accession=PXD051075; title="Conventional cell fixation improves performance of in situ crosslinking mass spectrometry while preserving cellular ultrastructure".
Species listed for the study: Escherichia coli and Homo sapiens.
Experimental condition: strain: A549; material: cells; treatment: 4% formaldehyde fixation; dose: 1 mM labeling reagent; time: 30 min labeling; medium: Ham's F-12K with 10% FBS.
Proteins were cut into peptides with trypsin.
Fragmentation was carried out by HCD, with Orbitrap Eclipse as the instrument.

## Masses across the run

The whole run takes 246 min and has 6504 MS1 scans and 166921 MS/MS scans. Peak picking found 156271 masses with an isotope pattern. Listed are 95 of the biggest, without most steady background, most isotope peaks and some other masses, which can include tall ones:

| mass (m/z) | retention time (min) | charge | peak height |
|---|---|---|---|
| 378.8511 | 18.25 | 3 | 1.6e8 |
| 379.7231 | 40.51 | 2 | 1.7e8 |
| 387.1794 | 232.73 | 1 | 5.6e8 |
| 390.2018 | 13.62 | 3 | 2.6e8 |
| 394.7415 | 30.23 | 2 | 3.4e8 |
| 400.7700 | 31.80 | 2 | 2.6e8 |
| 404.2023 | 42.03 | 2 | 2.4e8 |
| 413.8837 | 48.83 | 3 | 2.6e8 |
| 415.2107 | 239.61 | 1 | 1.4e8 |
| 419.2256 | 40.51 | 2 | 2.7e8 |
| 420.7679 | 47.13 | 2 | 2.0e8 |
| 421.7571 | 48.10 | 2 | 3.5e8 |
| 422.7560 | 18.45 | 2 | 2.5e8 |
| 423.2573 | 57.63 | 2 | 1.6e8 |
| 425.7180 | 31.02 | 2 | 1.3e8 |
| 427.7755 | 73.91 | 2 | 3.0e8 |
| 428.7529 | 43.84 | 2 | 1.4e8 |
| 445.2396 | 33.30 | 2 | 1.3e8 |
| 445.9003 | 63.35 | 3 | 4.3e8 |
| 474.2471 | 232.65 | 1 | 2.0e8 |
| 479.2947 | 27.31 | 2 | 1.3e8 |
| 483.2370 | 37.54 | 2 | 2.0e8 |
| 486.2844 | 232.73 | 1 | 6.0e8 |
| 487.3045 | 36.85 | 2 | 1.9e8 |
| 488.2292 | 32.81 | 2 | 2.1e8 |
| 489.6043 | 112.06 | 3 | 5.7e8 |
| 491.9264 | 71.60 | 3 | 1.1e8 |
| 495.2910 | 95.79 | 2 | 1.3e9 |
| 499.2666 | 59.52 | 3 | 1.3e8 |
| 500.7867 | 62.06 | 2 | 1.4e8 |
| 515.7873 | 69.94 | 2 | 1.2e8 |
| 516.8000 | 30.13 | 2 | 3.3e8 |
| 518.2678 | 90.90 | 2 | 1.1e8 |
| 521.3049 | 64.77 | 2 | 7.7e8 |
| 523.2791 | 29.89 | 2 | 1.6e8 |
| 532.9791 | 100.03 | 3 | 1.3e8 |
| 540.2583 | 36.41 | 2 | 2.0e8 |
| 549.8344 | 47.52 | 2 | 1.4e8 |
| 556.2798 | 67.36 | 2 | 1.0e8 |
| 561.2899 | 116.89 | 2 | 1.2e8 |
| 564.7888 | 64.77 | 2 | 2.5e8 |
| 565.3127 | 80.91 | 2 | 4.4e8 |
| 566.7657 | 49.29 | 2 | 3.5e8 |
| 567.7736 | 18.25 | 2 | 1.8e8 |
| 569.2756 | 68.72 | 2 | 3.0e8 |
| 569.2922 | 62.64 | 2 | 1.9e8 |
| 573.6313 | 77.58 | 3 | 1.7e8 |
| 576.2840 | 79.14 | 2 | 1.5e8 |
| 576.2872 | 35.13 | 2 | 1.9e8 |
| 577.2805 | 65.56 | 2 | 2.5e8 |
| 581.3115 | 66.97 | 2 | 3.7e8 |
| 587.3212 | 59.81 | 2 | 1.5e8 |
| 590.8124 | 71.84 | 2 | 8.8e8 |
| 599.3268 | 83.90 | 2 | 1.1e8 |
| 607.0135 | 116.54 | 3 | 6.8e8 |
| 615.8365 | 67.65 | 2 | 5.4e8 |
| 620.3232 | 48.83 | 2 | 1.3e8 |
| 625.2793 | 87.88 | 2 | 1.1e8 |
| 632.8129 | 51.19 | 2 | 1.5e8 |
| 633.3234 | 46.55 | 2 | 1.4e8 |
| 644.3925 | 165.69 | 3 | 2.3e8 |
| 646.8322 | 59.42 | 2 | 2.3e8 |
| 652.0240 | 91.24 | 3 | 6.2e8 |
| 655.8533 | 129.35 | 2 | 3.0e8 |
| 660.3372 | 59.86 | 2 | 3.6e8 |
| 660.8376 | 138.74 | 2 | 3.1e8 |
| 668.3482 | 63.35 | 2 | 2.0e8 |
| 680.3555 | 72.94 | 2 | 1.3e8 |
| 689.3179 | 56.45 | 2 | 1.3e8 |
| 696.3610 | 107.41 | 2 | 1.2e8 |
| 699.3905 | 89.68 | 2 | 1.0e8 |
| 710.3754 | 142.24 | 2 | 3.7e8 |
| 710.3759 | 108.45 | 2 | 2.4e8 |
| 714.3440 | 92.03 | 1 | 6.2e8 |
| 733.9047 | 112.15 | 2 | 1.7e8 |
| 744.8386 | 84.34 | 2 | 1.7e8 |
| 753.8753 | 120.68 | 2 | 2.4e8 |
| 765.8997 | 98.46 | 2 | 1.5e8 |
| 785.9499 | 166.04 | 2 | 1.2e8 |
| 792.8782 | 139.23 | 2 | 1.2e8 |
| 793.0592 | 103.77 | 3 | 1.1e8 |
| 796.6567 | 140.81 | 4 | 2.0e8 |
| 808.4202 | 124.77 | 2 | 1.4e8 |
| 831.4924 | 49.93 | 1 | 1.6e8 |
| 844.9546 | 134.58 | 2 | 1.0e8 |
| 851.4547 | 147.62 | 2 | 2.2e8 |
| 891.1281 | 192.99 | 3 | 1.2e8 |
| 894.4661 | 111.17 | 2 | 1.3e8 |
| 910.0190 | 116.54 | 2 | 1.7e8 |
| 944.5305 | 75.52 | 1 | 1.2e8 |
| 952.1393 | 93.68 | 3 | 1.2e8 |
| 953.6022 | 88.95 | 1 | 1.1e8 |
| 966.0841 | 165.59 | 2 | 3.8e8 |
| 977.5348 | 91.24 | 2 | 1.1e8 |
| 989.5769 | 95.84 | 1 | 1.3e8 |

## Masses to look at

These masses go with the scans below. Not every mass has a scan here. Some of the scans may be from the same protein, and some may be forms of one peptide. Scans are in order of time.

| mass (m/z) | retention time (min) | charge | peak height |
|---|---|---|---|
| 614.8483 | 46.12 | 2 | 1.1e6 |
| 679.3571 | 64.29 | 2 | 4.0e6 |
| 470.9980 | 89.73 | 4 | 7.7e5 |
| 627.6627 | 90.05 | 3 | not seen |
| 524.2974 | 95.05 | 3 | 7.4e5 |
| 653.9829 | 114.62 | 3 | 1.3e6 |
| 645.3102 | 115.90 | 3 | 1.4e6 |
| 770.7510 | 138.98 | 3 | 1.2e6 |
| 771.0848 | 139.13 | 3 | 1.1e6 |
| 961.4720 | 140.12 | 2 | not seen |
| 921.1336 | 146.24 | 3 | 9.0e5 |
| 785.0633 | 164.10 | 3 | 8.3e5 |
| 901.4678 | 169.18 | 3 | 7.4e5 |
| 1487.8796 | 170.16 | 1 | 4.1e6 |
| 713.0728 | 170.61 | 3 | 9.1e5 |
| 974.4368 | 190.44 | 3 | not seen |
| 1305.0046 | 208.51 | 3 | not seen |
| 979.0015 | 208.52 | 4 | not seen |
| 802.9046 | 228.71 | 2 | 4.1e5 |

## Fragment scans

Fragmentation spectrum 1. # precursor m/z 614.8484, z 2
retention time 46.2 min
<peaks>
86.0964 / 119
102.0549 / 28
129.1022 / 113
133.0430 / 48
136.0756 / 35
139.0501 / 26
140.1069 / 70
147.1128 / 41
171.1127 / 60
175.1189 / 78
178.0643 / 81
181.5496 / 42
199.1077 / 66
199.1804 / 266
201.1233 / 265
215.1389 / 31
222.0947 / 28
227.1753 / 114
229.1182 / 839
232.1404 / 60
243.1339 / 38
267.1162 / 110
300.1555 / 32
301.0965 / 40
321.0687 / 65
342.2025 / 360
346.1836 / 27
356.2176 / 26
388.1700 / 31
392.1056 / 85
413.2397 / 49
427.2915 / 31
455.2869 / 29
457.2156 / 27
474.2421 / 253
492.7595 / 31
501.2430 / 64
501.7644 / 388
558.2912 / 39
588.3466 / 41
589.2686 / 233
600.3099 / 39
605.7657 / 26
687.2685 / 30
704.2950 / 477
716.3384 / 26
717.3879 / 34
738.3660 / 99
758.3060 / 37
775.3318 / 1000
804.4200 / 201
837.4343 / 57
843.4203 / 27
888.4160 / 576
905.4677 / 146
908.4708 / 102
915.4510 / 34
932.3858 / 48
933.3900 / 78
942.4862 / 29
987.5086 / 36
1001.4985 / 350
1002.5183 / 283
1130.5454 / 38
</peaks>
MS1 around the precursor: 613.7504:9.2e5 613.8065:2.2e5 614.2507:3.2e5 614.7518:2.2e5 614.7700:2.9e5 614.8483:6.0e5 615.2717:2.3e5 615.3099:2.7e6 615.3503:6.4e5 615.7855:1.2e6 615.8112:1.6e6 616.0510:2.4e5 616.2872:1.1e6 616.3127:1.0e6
Possible identities:
1) ILPTSETK(prop)QR, probability 85%
2) other, probability 15%
From: Protein SON (SON, P18583)
Peak identities: y8 2+ at 501.7644, y8 at 1002.5183, a2 at 199.1804, y6 at 804.4200, y7 at 905.4677, immonium L/I at 86.0964, b2 at 227.1753, y1 at 175.1189, y4 at 588.3466, y5 at 717.3879, y8-H2O 2+ at 492.7595, immonium E at 102.0549

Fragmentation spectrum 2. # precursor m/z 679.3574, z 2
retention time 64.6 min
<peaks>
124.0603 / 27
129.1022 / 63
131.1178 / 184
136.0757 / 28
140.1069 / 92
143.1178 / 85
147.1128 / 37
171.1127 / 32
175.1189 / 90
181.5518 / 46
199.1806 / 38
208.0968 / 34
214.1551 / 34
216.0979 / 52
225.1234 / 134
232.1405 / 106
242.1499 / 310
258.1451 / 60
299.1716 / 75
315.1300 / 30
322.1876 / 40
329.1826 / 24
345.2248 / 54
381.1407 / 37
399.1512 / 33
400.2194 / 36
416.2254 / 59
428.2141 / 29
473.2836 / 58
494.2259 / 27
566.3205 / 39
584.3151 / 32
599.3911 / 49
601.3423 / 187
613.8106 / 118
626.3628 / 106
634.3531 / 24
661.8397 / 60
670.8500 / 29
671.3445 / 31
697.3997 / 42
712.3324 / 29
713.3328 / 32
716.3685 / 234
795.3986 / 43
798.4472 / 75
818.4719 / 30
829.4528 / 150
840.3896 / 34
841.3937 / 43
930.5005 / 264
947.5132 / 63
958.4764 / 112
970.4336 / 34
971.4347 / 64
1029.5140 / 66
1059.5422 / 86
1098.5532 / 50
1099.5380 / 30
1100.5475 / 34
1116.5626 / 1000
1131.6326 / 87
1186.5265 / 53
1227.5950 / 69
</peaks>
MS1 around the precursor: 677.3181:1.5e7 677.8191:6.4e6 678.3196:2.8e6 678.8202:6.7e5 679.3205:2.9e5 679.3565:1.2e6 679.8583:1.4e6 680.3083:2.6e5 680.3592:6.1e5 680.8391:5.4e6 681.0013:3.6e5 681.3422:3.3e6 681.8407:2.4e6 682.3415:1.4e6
Possible identities:
1) LQGETLDQQLGR, probability 99%
From: NPC intracellular cholesterol transporter 1 (NPC1, O15118)
Peak identities: y10 at 1116.5626, b2 at 242.1499, y8 at 930.5005, y6 at 716.3685, y5 at 601.3423, y7 at 829.4528, b2-NH3 at 225.1234, y11-H2O 2+ at 613.8106, y2 at 232.1405, y1 at 175.1189, y9 at 1059.5422, LG-CO internal at 143.1178, b3 at 299.1716, y11-NH3 at 1227.5950, y4 at 473.2836, y3 at 345.2248, y10-H2O at 1098.5532, a4 at 400.2194, y10-NH3 isotope at 1100.5475, a2 at 214.1551, LG internal at 171.1127, y5-NH3 at 584.3151, QGE internal at 315.1300, y10-NH3 at 1099.5380, b4 at 428.2141, p-NH3 2+ at 670.8500

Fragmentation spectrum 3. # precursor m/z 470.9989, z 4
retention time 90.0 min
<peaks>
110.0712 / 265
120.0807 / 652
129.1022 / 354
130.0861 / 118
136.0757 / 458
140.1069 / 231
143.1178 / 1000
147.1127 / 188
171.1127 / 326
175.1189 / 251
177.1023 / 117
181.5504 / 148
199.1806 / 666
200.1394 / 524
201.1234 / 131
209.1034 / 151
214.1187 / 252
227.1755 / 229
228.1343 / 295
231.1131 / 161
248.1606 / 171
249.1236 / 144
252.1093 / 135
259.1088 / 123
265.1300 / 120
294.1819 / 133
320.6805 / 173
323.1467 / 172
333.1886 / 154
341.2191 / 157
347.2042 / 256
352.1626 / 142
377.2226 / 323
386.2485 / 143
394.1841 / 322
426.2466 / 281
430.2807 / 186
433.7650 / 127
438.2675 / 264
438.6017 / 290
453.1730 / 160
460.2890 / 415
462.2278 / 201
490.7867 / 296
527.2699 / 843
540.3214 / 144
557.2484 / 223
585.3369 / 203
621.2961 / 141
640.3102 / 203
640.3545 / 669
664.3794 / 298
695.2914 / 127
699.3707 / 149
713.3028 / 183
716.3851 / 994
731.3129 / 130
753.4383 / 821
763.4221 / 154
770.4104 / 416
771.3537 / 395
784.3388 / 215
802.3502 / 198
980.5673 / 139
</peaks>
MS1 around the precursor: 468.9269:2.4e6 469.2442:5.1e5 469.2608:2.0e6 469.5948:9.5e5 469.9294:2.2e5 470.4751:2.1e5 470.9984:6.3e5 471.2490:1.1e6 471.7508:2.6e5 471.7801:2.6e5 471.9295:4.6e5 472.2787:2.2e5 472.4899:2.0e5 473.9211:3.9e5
Possible identities:
1) GGHAAYSSAVNILLGHGTR, probability 99%
From: NPC intracellular cholesterol transporter 1 (NPC1, O15118)
Peak identities: y5 at 527.2699, y7 at 753.4383, y6 at 640.3545, immonium Y at 136.0757, y7 2+ at 377.2226, b5 at 394.1841, y9 2+ at 490.7867, immonium H at 110.0712, y1 at 175.1189, b6 at 557.2484, b9-H2O at 784.3388, b9 at 802.3502, b8-H2O at 713.3028, y6 2+ at 320.6805, b4 at 323.1467, NIL internal at 341.2191, y3 at 333.1886, y10 2+ at 540.3214, y9 at 980.5673, b3 at 252.1093, b8 at 731.3129, y8 2+ at 433.7650

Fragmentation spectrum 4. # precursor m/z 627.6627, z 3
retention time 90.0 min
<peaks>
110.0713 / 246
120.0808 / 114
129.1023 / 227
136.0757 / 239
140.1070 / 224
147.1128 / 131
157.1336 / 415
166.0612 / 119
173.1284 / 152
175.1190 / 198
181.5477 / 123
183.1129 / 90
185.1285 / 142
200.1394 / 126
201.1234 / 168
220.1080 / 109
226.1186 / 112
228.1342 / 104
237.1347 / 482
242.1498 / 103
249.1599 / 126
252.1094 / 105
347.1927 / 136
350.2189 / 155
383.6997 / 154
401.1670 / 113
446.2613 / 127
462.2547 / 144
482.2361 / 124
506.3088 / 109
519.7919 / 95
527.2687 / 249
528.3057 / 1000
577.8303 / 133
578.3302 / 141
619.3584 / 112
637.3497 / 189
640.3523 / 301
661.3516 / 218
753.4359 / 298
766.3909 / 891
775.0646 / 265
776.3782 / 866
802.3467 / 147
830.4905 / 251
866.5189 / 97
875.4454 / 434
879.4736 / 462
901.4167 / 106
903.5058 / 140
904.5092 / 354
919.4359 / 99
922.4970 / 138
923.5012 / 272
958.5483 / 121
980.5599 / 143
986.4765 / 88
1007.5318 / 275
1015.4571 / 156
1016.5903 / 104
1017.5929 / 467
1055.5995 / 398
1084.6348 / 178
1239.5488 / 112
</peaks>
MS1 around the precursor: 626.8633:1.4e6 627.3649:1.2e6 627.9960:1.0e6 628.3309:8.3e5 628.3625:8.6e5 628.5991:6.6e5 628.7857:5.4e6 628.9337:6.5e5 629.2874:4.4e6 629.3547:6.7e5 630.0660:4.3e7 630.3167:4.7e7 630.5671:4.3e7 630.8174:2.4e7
The same neutral mass as scan 3, at another charge and at about the same time. Recurring here: that scan's b3, b9, y1, y5, y6, y7 and y9.
Possible identities:
1) GGHAAYSSAVNILLGHGTR, probability 99%
From: NPC intracellular cholesterol transporter 1 (NPC1, O15118)
Peak identities: b16-NH3 2+ at 766.3909, y6 at 640.3523, y7 at 753.4359, y5 at 527.2687, immonium H at 110.0713, immonium Y at 136.0757, y1 at 175.1190, b11 at 1015.4571, b9 at 802.3467, y9 at 980.5599, y12 2+ at 619.3584, b10 at 901.4167, b3 at 252.1094, y8 at 866.5189

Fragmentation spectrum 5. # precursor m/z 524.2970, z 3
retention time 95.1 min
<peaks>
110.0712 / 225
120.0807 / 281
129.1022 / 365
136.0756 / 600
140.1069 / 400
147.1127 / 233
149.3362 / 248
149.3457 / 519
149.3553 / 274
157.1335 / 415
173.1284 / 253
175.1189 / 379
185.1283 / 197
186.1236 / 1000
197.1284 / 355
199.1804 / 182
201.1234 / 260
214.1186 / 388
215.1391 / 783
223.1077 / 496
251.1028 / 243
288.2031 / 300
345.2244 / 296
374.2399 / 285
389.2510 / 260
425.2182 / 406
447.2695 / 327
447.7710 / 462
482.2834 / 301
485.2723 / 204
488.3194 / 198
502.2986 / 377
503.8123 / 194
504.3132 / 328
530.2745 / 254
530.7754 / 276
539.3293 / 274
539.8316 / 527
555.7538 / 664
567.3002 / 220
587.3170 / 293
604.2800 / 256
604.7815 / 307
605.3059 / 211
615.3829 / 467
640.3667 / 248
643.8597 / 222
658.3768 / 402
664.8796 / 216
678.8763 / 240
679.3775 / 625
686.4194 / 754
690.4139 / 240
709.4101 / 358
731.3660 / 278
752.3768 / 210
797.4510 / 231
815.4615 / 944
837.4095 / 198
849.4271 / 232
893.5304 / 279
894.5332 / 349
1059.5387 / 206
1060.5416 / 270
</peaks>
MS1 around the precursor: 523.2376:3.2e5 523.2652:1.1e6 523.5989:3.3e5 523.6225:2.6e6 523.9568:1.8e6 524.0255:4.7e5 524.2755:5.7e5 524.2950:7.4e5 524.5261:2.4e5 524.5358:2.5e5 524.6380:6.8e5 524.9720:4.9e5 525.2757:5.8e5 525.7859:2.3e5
Possible identities:
1) EISYAIK(prop)NIHGIR with an M+1 precursor, probability 90%
From: Dynamin-1 (DNM1, Q05193) (or a close relative)
Peak identities: a2 at 215.1391, immonium Y at 136.0756, y9 2+ isotope at 539.8316, y7 2+ isotope at 447.7710, y1 at 175.1189, y6 at 709.4101, y7 isotope at 894.5332, y8 2+ isotope at 504.3132, y7 2+ at 447.2695, y4 at 482.2834, y2 at 288.2031, y3 at 345.2244, y7 at 893.5304, y9 2+ at 539.3293, immonium H at 110.0712, y8 2+ at 503.8123

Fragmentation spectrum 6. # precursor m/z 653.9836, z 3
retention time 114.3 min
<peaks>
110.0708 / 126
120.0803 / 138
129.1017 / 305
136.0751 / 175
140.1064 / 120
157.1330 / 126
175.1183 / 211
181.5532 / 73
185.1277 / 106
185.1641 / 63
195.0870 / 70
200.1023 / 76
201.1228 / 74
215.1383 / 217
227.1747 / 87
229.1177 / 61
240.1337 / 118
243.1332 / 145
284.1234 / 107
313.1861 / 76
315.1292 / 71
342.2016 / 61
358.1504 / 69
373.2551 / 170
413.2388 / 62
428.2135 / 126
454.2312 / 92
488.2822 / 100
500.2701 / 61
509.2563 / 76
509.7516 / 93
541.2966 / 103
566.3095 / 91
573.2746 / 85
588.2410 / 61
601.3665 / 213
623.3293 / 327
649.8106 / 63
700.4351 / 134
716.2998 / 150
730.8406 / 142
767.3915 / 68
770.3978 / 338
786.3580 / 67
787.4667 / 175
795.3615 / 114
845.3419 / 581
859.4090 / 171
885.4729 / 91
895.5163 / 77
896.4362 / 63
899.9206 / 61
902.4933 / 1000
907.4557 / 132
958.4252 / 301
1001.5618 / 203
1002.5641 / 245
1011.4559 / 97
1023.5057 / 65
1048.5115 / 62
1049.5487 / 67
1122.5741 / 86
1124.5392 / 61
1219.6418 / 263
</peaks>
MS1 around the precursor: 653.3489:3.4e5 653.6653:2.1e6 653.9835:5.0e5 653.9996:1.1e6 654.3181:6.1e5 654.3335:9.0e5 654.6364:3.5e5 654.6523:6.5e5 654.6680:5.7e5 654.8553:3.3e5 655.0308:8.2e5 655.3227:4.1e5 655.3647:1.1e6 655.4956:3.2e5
Possible identities:
1) LEKEYFDQHFGPFFR, probability 99%
From: NPC intracellular cholesterol transporter 1 (NPC1, O15118)
Peak identities: y6 at 770.3978, y5 at 623.3293, a2 at 215.1383, y1 at 175.1183, immonium Y at 136.0751, y13 2+ at 859.4090, b2 at 243.1332, y11 2+ at 730.8406, immonium F at 120.0803, y7 at 907.4557, immonium H at 110.0708, y12 2+ at 795.3615, y8-NH3 2+ at 509.7516, y7 2+ at 454.2312, y4 at 566.3095, y13 3+ at 573.2746, y12-H2O 2+ at 786.3580, b4 at 500.2701
Likely interfering peptide: GHYTEGAELVDSVLDVVR/3 at m/z 653.67, with b2 at 195.0870, b3 at 358.1504, y3 at 373.2551, y4 at 488.2822, b5 at 588.2410, y5 at 601.3665, y6 at 700.4351, b7 at 716.2998, y7 at 787.4667, b8 at 845.3419, y8 at 902.4933, b9 at 958.4252, y9 at 1001.5618

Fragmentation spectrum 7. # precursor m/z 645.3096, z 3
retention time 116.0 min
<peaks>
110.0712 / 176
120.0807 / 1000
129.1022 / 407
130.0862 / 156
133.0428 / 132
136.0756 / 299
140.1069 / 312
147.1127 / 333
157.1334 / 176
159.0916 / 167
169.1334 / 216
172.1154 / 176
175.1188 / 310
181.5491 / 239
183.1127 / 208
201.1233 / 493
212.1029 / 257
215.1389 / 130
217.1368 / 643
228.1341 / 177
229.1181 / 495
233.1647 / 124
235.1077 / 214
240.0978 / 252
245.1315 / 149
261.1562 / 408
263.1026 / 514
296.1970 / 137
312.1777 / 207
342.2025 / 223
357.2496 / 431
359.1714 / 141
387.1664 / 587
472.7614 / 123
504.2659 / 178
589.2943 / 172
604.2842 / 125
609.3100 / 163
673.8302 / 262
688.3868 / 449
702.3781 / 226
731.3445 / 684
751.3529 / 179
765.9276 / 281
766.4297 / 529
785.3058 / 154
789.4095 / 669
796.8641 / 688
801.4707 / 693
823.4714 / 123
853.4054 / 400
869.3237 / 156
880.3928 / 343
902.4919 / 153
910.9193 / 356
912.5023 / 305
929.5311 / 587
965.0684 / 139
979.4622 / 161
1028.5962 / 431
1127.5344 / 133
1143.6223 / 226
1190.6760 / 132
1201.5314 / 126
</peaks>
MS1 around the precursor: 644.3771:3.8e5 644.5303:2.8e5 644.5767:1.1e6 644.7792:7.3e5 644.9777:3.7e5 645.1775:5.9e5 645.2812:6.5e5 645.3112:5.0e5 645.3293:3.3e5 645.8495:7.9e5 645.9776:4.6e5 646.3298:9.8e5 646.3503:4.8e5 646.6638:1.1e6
Possible identities:
1) LDLMDEGTDARDVLENK, probability 99%
From: Dynamin-1 (DNM1, Q05193) (or a close relative)
Peak identities: y14 2+ at 796.8641, y13 2+ at 731.3445, b2 at 229.1181, a2 at 201.1233, y2 at 261.1562, y1-H2O at 129.1022, y15 2+ at 853.4054, y16 2+ at 910.9193, y1 at 147.1127, y12 2+ at 673.8302, b3 at 342.2025, y11 2+ at 609.3100, y1-NH3 at 130.0862, y8 2+ at 472.7614

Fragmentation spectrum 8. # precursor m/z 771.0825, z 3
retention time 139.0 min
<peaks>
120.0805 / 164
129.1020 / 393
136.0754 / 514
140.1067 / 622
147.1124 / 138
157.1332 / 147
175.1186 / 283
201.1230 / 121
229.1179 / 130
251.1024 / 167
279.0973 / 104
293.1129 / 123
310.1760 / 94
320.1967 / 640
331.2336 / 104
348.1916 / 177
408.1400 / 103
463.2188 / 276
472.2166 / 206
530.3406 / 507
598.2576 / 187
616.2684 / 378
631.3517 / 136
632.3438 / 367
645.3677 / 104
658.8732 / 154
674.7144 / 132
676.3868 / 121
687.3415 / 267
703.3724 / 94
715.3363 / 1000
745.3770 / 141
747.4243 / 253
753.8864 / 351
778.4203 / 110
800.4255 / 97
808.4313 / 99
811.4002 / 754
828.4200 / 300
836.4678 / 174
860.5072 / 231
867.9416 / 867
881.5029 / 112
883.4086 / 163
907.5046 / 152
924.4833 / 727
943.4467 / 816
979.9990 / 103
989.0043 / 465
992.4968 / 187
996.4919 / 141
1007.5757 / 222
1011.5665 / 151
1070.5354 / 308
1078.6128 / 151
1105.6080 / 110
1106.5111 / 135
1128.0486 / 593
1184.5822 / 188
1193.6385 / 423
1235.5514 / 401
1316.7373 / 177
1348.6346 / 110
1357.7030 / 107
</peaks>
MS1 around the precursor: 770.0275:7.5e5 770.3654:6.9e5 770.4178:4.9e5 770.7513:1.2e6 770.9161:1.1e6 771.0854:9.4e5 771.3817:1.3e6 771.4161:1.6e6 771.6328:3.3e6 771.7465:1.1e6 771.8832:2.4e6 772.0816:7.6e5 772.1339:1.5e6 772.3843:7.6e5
Possible identities:
1) MGTPYLQK(prop)VLNQQLTN(deam)HIR, probability 10%
2) MGTPYLQK(prop)VLNQQLTNHIR with an M+1 precursor, probability 5%
3) MGTPYLQK(prop)VLN(deam)QQLTNHIR, probability 5%
4) LSSSSLSMAAVDILYIDITRR, probability 5%
5) other, probability 75%
From: Dynamin-1 (DNM1, Q05193), if the peptide is right
Peak identities (top candidate): immonium Y at 136.0754, y1 at 175.1186, y16 2+ at 1011.5665, y14 2+ at 881.5029

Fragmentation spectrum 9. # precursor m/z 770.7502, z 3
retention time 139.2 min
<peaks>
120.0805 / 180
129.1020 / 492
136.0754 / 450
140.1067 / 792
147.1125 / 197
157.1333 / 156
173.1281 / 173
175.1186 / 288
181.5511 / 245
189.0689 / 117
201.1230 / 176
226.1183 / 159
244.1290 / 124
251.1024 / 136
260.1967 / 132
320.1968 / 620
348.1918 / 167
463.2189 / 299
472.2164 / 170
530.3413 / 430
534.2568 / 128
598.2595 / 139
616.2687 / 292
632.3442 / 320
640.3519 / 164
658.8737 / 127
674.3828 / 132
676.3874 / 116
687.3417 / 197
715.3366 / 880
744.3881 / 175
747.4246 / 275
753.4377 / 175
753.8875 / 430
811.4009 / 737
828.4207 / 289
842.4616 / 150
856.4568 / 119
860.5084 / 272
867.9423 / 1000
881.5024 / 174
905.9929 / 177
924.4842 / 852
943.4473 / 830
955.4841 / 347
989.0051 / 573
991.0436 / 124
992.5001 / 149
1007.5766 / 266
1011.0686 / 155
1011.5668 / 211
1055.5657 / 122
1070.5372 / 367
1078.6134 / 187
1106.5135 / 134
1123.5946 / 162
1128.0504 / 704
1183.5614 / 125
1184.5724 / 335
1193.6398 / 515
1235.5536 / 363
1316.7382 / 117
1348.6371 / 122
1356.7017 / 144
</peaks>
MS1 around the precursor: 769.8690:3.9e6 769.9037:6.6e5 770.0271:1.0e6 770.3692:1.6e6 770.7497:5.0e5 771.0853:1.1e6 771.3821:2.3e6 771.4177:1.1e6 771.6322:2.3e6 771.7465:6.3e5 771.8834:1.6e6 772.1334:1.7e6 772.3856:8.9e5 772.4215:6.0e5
Possible identities:
1) MGTPYLQK(prop)VLNQQLTNHIR, probability 30%
2) other, probability 70%
From: Dynamin-1 (DNM1, Q05193), if the peptide is right
Peak identities: immonium Y at 136.0754, y1 at 175.1186, y16 2+ isotope at 1011.5668, y6 at 753.4377, y7 at 881.5024, y5 at 640.3519, y9 at 1123.5946, y16 2+ at 1011.0686, y16 3+ at 674.3828, b2 at 189.0689

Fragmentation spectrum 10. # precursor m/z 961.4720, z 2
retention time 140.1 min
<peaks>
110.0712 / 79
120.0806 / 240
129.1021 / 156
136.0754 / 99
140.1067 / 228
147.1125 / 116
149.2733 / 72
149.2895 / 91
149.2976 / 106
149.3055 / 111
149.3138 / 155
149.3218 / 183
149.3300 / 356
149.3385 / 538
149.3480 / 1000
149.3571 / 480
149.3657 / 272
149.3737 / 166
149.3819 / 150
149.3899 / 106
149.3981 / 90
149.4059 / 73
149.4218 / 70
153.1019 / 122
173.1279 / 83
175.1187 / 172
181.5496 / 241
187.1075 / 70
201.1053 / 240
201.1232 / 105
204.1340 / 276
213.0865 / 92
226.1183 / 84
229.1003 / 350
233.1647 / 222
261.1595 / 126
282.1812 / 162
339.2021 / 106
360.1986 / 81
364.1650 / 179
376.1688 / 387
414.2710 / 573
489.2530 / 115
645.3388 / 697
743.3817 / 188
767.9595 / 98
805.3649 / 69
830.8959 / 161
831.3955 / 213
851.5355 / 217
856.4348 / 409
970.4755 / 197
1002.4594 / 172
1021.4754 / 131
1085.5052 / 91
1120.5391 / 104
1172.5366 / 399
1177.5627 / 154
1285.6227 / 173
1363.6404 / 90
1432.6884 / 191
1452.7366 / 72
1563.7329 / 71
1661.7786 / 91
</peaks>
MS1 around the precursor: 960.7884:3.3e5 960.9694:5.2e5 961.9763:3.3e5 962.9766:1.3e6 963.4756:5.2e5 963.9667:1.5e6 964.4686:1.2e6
Possible identities:
1) FLPMFLSDNPNPK(prop)C(cam)GK with an M+1 precursor, probability 90%
From: NPC intracellular cholesterol transporter 1 (NPC1, O15118)
Peak identities: y5 at 645.3388, y7 at 856.4348, y10 at 1172.5366, PMF internal at 376.1688, y2 at 204.1340, immonium F at 120.0806, a2 at 233.1647, y14 2+ isotope at 831.3955, y8 at 970.4755, y12 at 1432.6884, y3 at 364.1650, y11 at 1285.6227, y14 2+ at 830.8959, y1-H2O at 129.1021, b2 at 261.1595, y1 at 147.1125, b4 at 489.2530, y9 at 1085.5052, y13 at 1563.7329, y2-NH3 at 187.1075

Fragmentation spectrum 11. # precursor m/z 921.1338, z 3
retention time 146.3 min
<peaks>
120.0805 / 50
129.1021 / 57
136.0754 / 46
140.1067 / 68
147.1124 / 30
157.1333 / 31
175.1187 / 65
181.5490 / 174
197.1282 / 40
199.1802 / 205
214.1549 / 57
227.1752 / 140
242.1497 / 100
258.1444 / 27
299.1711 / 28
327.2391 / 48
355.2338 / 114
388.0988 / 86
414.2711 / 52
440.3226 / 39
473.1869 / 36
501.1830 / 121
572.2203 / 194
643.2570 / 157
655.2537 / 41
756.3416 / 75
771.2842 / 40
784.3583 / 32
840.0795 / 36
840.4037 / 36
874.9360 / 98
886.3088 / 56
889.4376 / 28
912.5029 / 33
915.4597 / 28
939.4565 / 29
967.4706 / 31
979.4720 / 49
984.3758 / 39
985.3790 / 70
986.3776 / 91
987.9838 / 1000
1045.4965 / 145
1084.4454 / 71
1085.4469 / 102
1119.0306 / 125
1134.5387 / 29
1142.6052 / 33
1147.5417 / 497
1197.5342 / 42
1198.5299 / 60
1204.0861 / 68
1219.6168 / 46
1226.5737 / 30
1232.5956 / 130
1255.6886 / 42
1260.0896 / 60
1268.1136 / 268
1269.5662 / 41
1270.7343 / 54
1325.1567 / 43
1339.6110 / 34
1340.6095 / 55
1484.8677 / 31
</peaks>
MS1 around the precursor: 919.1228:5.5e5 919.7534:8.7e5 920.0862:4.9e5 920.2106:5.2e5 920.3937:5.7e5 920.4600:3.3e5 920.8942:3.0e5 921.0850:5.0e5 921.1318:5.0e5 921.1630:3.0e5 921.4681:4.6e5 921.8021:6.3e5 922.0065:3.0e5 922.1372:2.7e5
Possible identities:
1) ILAGLGFDPEMQNRPTQK(prop)FSGGWR, probability 25%
2) other, probability 75%
From: ATP-binding cassette sub-family F member 1 (ABCF1, Q8NE71), if the peptide is right
Peak identities: y16 2+ at 987.9838, y19 2+ at 1147.5417, y22 2+ at 1268.1136, a2 at 199.1802, y17 2+ at 1045.4965, b2 at 227.1752, y21 2+ at 1232.5956, y18 2+ at 1119.0306, b4 at 355.2338, LAG internal at 242.1497, y14 2+ at 874.9360, PEMQNR internal at 756.3416, y20 2+ at 1204.0861, y1 at 175.1187, immonium F at 120.0805, y16-NH3 2+ at 979.4720, a4 at 327.2391, y10 at 1219.6168, y15 2+ at 939.4565, p-NH3 3+ at 915.4597, AGLG internal at 299.1711

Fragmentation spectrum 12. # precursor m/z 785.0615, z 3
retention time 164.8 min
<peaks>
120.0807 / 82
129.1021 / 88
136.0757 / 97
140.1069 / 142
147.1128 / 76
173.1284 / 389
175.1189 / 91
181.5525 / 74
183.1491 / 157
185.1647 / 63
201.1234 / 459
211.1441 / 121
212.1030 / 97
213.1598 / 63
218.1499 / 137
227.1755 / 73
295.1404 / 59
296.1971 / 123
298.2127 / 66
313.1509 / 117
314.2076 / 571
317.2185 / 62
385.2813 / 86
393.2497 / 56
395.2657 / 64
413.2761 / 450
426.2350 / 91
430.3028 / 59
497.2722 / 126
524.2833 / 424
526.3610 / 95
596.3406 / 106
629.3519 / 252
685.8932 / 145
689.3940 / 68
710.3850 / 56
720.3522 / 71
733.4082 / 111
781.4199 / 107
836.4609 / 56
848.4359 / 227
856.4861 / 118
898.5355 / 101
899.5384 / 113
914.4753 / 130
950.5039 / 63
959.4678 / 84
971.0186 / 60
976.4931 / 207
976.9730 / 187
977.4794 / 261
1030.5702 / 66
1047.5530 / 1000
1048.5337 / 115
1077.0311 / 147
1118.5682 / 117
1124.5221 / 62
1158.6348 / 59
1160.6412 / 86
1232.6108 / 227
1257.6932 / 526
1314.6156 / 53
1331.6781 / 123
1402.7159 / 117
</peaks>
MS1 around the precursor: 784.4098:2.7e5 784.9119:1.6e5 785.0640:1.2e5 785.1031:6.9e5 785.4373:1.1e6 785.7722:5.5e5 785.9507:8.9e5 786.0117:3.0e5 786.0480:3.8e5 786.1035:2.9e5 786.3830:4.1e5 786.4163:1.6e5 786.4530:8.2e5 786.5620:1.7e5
Possible identities:
1) SLSLGEVLDGDRMAESLYEIR, probability 55%
2) other, probability 45%
From: Transmembrane 9 superfamily member 1 (TM9SF1, O15321), if the peptide is right
Peak identities: b2 at 201.1234, a2 at 173.1284, y17 2+ isotope at 977.4794, y17 2+ at 976.9730, y19 2+ at 1077.0311, b9 at 914.4753, immonium Y at 136.0757, y1 at 175.1189, y12 2+ at 720.3522
Likely interfering peptide: SLLVIPNTLAVNAAQDSTDLVAK/3 at m/z 785.10, with y1 at 147.1128, y2 at 218.1499, b3 at 314.2076, y3 at 317.2185, b4 at 413.2761, y4 at 430.3028, b5 at 526.3610, y7 at 733.4082, y8 at 848.4359, y9 at 976.4931, y11 at 1118.5682, y12 at 1232.6108, y13 at 1331.6781, y14 at 1402.7159

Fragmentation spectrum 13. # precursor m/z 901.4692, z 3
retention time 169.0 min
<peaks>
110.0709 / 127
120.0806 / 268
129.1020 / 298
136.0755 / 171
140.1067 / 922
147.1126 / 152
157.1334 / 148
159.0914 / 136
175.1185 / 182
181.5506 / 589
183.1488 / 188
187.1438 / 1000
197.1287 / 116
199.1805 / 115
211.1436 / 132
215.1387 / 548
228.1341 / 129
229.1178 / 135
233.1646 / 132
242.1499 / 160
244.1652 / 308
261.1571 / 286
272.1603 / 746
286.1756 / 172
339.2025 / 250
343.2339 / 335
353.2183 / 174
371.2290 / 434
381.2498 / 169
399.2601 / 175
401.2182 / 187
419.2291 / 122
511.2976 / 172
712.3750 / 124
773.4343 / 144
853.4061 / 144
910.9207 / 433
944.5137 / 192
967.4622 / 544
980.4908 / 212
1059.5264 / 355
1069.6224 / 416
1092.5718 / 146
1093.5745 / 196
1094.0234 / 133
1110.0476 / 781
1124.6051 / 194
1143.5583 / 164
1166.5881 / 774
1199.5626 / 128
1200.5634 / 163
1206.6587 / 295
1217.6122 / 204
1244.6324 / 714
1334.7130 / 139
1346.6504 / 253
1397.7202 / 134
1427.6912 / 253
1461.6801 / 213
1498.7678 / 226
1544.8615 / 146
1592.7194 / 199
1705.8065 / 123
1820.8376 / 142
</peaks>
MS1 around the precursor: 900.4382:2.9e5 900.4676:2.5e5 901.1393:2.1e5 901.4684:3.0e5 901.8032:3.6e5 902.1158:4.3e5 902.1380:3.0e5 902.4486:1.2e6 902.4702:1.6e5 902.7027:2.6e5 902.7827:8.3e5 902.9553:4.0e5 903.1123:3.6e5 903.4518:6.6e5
Compared with scan 7, the neutral mass is about 768.48 Da heavier. The peaks in common include scan 7's y1, y2, y15 2+ and y16 2+.
Possible identities:
1) TIGVITK(prop)LDLMDEGTDARDVLENK, probability 90%
From: Dynamin-1 (DNM1, Q05193) (or a close relative)
Peak identities: a2 at 187.1438, y19 2+ at 1110.0476, y20 2+ at 1166.5881, b3 at 272.1603, y22 2+ at 1244.6324, b2 at 215.1387, y17 2+ at 967.4622, b4 at 371.2290, y16 2+ at 910.9207, a4 at 343.2339, a3 at 244.1652, y1-H2O at 129.1020, y2 at 261.1571, y12 at 1346.6504, y13 at 1461.6801, y11 at 1217.6122, y14 at 1592.7194, y8 at 944.5137, ITK(prop) internal at 399.2601, b4-H2O at 353.2183, TK(prop) internal at 286.1756, ITK(prop)-H2O internal at 381.2498, y10-NH3 at 1143.5583, y1 at 147.1126, y15 2+ at 853.4061, y16 at 1820.8376, LD internal at 229.1178, y15 at 1705.8065, b2-H2O at 197.1287

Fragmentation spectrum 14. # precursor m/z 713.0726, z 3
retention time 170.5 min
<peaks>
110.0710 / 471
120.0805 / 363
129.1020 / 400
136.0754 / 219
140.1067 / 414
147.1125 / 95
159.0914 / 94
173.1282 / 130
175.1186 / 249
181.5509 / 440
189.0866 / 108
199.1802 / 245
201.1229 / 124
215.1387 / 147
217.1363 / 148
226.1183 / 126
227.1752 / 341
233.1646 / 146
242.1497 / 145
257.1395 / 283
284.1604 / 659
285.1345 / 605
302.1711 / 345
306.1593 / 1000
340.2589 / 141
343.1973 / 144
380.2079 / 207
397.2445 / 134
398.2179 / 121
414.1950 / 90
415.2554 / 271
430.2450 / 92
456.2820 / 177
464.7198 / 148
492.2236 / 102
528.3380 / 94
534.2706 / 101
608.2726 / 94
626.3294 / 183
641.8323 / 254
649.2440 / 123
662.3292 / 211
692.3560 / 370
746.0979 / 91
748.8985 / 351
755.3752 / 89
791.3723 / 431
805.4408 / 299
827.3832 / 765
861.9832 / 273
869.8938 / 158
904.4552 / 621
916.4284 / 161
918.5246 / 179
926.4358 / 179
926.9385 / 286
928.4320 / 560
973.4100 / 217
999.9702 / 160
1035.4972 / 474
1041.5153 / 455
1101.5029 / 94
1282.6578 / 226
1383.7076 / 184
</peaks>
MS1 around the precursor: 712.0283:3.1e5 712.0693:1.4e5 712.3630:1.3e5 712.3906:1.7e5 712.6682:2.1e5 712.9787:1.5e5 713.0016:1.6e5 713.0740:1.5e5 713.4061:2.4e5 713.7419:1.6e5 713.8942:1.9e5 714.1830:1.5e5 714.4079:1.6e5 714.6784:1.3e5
Possible identities:
1) STLLLLLTGK(prop)LTPTHGEMR, probability 90%
From: ATP-binding cassette sub-family F member 1 (ABCF1, Q8NE71)
Peak identities: y2 at 306.1593, y7 at 827.3832, b3-H2O at 284.1604, y8 at 928.4320, immonium H at 110.0710, y9 at 1041.5153, y12 2+ at 692.3560, y13 2+ at 748.8985, b3 at 302.1711, LL internal at 227.1752, y14 2+ at 805.4408, y15 2+ at 861.9832, b4 at 415.2554, y11 2+ at 641.8323, y1 at 175.1186, LL-CO internal at 199.1802, y11 at 1282.6578, y12 at 1383.7076, y16 2+ at 918.5246, LTGK(prop) internal at 456.2820, y8 2+ at 464.7198, TL internal at 215.1387, GK(prop) internal at 242.1497, TGK(prop) internal at 343.1973, LLL internal at 340.2589, b4-H2O at 397.2445, b2 at 189.0866, y4 at 492.2236, b5 at 528.3380, y7 2+ at 414.1950

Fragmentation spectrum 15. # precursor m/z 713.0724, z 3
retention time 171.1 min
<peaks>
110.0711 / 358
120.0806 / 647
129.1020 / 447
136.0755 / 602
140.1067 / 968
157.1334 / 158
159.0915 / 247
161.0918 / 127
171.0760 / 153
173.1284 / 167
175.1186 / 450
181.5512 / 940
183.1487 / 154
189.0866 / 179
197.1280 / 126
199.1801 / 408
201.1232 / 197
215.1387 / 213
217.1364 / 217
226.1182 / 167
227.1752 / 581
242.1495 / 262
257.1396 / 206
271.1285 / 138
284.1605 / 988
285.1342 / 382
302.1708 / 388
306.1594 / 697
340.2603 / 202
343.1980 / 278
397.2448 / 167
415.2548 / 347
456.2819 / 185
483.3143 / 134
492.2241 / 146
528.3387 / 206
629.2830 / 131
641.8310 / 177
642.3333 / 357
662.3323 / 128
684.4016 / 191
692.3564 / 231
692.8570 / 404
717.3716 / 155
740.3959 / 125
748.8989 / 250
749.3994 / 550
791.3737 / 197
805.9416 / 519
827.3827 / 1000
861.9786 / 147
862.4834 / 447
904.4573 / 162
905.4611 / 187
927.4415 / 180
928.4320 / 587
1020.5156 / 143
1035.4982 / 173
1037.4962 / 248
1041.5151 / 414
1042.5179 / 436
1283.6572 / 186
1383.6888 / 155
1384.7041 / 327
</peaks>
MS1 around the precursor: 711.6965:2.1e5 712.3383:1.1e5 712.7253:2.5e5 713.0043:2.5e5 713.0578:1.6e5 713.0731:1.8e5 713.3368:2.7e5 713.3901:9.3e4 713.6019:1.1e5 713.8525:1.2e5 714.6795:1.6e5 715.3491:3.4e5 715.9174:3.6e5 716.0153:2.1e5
The same precursor as scan 14. Recurring here: scan 14's y4, y7, y8, y9, y11 2+, y12 2+, y13 2+ and y15 2+.
Possible identities:
1) STLLLLLTGK(prop)LTPTHGEMR, probability 90%
From: ATP-binding cassette sub-family F member 1 (ABCF1, Q8NE71)
Peak identities: y7 at 827.3827, b3-H2O at 284.1605, y2 at 306.1594, y8 at 928.4320, y1 at 175.1186, y9 isotope at 1042.5179, y9 at 1041.5151, b3 at 302.1708, immonium H at 110.0711, b4 at 415.2548, TGK(prop) internal at 343.1980, y13 2+ at 748.8989, y12 2+ at 692.3564, b5 at 528.3387, LLL internal at 340.2603, LTGK(prop) internal at 456.2819, b2 at 189.0866, y11 2+ at 641.8310, b4-H2O at 397.2448, b2-H2O at 171.0760, y15 2+ at 861.9786, y4 at 492.2241, y5 at 629.2830, a2 at 161.0918

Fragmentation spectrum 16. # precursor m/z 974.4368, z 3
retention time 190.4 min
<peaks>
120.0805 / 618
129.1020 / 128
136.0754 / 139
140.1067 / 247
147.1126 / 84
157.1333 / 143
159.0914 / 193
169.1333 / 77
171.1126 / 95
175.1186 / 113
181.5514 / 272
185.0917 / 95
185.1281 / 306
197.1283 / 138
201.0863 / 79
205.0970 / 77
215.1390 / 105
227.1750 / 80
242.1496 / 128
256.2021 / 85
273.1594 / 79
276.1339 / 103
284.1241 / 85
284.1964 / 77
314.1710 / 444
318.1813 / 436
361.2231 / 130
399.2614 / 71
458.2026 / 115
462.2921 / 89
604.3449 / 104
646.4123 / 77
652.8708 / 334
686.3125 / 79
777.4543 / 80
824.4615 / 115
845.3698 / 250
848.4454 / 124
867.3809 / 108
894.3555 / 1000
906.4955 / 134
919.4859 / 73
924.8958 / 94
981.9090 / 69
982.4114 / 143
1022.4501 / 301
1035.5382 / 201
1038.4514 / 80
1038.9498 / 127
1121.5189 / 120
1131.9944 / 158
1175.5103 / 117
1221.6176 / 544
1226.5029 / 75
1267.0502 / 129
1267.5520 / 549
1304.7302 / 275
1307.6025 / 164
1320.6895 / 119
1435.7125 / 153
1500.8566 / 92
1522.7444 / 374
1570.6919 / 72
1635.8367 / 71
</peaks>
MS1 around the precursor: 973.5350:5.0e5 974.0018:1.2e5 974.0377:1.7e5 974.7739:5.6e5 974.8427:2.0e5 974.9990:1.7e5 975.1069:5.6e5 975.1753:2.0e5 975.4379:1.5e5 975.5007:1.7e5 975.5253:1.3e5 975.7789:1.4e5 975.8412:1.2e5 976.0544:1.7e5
Possible identities:
1) IGFAPSSWIDDYFDWVKPQSSC(cam)C(cam)R, probability 90%
From: NPC intracellular cholesterol transporter 1 (NPC1, O15118)
Peak identities: y7 at 894.3555, immonium F at 120.0805, b3 at 318.1813, y8 at 1022.4501, immonium W at 159.0914, y10 at 1307.6025, y15 2+ isotope at 982.4114, immonium Y at 136.0754, y20 2+ at 1267.0502, y16 2+ isotope at 1038.9498, y9 at 1121.5189, PSSW internal at 458.2026, y1 at 175.1186, GFA internal at 276.1339, b2 at 171.1126, y16 2+ at 1038.4514, PSSWID internal at 686.3125, y15 2+ at 981.9090

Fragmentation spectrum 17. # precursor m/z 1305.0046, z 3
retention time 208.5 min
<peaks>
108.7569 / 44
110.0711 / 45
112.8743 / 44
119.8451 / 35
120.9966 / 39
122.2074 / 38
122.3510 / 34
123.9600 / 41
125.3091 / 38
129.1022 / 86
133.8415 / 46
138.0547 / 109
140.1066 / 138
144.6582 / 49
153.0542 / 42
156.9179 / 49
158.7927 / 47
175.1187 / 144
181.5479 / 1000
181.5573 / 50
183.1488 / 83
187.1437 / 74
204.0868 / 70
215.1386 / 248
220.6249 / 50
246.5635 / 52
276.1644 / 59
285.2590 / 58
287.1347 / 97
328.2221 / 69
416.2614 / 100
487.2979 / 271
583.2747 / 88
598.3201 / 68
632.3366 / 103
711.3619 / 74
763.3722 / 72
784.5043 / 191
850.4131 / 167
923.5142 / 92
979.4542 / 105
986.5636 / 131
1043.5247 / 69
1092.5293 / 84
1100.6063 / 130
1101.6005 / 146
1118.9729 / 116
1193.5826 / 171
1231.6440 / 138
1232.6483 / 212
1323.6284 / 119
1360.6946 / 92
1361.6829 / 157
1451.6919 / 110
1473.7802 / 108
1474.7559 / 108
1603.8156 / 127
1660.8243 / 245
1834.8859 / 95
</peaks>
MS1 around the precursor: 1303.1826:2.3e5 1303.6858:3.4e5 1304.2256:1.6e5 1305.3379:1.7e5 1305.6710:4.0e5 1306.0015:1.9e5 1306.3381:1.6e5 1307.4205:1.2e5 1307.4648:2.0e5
Possible identities:
1) TLLPNLYHVGGASWAGASGLLSSPIQETLESMAGEVTR, probability 90%
From: F-actin-uncapping protein LRRC16A (CARMIL1, Q5VZK9)
Peak identities: b2 at 215.1386, y15 at 1660.8243, y11 at 1193.5826, y8 at 850.4131, y1 at 175.1187, y9 at 979.4542, y6 at 632.3366, AGAS internal at 287.1347, y17 at 1834.8859, b27 2+ at 1360.6946, y10 at 1092.5293, a2 at 187.1437, y7 at 763.3722, b3 at 328.2221, y2 at 276.1644, immonium H at 110.0711

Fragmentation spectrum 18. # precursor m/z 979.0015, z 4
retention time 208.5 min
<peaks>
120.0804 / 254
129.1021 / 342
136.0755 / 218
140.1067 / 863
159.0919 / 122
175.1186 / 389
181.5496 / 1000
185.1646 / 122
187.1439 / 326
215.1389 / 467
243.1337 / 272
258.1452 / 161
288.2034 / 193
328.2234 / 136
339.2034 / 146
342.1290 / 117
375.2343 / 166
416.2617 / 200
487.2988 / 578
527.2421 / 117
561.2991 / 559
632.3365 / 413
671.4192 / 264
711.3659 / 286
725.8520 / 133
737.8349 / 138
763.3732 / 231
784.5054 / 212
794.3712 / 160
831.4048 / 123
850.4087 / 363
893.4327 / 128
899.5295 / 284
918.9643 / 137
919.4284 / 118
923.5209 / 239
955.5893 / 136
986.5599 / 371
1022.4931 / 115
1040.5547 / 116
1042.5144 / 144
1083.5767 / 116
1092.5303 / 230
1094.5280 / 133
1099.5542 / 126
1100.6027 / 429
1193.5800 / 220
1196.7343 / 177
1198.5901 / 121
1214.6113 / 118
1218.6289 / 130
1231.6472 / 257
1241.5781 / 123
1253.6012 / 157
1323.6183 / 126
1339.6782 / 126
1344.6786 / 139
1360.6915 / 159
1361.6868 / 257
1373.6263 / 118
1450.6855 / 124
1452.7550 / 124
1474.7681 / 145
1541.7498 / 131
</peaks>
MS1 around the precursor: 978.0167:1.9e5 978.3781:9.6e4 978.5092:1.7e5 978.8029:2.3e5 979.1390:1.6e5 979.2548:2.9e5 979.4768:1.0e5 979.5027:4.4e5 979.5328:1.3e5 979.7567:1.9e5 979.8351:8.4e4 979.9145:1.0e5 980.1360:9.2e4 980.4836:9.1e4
Same neutral mass as scan 17, at another charge and at about the same time. Shared peaks include scan 17's b3, b27 2+, y1, y6, y7, y8, y10 and y11.
Possible identities:
1) TLLPNLYHVGGASWAGASGLLSSPIQETLESMAGEVTR, probability 90%
From: F-actin-uncapping protein LRRC16A (CARMIL1, Q5VZK9)
Peak identities: y5 at 561.2991, b2 at 215.1389, y6 at 632.3365, y1 at 175.1186, y8 at 850.4087, a2 at 187.1439, y7 at 763.3732, y10 at 1092.5303, y11 at 1193.5800, immonium Y at 136.0755, y3 at 375.2343, SGL internal at 258.1452, b27 2+ at 1360.6915, PIQ internal at 339.2034, b3 at 328.2234, y13 2+ at 725.8520, y13 at 1450.6855, immonium W at 159.0919, b22 2+ at 1083.5767

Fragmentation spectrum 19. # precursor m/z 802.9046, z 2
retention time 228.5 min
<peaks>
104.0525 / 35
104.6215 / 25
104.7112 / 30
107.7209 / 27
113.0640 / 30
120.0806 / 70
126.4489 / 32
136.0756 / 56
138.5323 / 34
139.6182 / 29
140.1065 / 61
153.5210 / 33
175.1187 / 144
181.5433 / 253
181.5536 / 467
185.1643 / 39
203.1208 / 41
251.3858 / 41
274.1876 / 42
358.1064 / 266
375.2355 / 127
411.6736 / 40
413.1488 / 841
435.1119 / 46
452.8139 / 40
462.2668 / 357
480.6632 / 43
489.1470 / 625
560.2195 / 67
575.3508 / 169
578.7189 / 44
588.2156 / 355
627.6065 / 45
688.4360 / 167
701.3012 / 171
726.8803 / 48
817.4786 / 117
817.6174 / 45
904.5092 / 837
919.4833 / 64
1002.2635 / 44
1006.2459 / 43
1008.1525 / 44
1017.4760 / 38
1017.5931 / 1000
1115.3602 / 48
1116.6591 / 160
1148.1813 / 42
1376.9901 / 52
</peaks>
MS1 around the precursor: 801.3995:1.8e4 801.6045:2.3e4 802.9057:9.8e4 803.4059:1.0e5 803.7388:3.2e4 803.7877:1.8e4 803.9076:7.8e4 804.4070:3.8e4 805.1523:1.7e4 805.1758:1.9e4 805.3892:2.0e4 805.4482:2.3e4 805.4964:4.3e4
Possible identities:
1) C(pyrocam)VDMVISELISTVR, probability 70%
2) other, probability 30%
From: Dynamin-1 (DNM1, Q05193), if the peptide is right
Peak identities: y9 at 1017.5931, y8 at 904.5092, b4 at 489.1470, y4 at 462.2668, b5 at 588.2156, b3 at 358.1064, b6 at 701.3012, y5 at 575.3508, y6 at 688.4360, y10 at 1116.6591, y1 at 175.1187, y3 at 375.2355, y7 at 817.4786, a5 at 560.2195, y2 at 274.1876, immonium M at 104.0525

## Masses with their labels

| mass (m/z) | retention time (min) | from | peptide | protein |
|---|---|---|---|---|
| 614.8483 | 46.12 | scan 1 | ILPTSETK(prop)QR | SON |
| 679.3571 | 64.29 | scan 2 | LQGETLDQQLGR | NPC1 |
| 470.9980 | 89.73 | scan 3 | GGHAAYSSAVNILLGHGTR | NPC1 |
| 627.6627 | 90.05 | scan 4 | GGHAAYSSAVNILLGHGTR | NPC1 |
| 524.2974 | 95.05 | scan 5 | EISYAIK(prop)NIHGIR with an M+1 precursor | DNM1 (or a close relative) |
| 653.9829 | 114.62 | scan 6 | LEKEYFDQHFGPFFR | NPC1 |
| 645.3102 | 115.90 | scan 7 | LDLMDEGTDARDVLENK | DNM1 (or a close relative) |
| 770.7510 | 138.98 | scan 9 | MGTPYLQK(prop)VLNQQLTNHIR (only a guess) | DNM1, if the peptide is right |
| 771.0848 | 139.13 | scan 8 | MGTPYLQK(prop)VLNQQLTN(deam)HIR (only a guess) | DNM1, if the peptide is right |
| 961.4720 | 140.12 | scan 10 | FLPMFLSDNPNPK(prop)C(cam)GK with an M+1 precursor | NPC1 |
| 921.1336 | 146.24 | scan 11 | ILAGLGFDPEMQNRPTQK(prop)FSGGWR (only a guess) | ABCF1, if the peptide is right |
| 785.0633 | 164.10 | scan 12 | SLSLGEVLDGDRMAESLYEIR (uncertain) | TM9SF1, if the peptide is right |
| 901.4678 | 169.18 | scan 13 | TIGVITK(prop)LDLMDEGTDARDVLENK | DNM1 (or a close relative) |
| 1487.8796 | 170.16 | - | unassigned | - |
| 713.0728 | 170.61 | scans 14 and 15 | STLLLLLTGK(prop)LTPTHGEMR | ABCF1 |
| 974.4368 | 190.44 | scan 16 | IGFAPSSWIDDYFDWVKPQSSC(cam)C(cam)R | NPC1 |
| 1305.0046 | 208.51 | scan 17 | TLLPNLYHVGGASWAGASGLLSSPIQETLESMAGEVTR | CARMIL1 |
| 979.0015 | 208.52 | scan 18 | TLLPNLYHVGGASWAGASGLLSSPIQETLESMAGEVTR | CARMIL1 |
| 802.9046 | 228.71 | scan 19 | C(pyrocam)VDMVISELISTVR (uncertain) | DNM1, if the peptide is right |

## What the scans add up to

- Scans 2, 3, 4, 6, 10 and 16: 5 peptides of NPC intracellular cholesterol transporter 1 (NPC1, O15118). These scans cover residues 390-404, 715-726, 935-958 and 998-1032 of its 1278 residues.
- Scans 5, 7 and 13: 3 peptides of Dynamin-1 (DNM1, Q05193). These scans cover residues 200-223 and 387-399 of its 864 residues. Each could also come from a close relative. Scans 8, 9 and 19 may belong here too.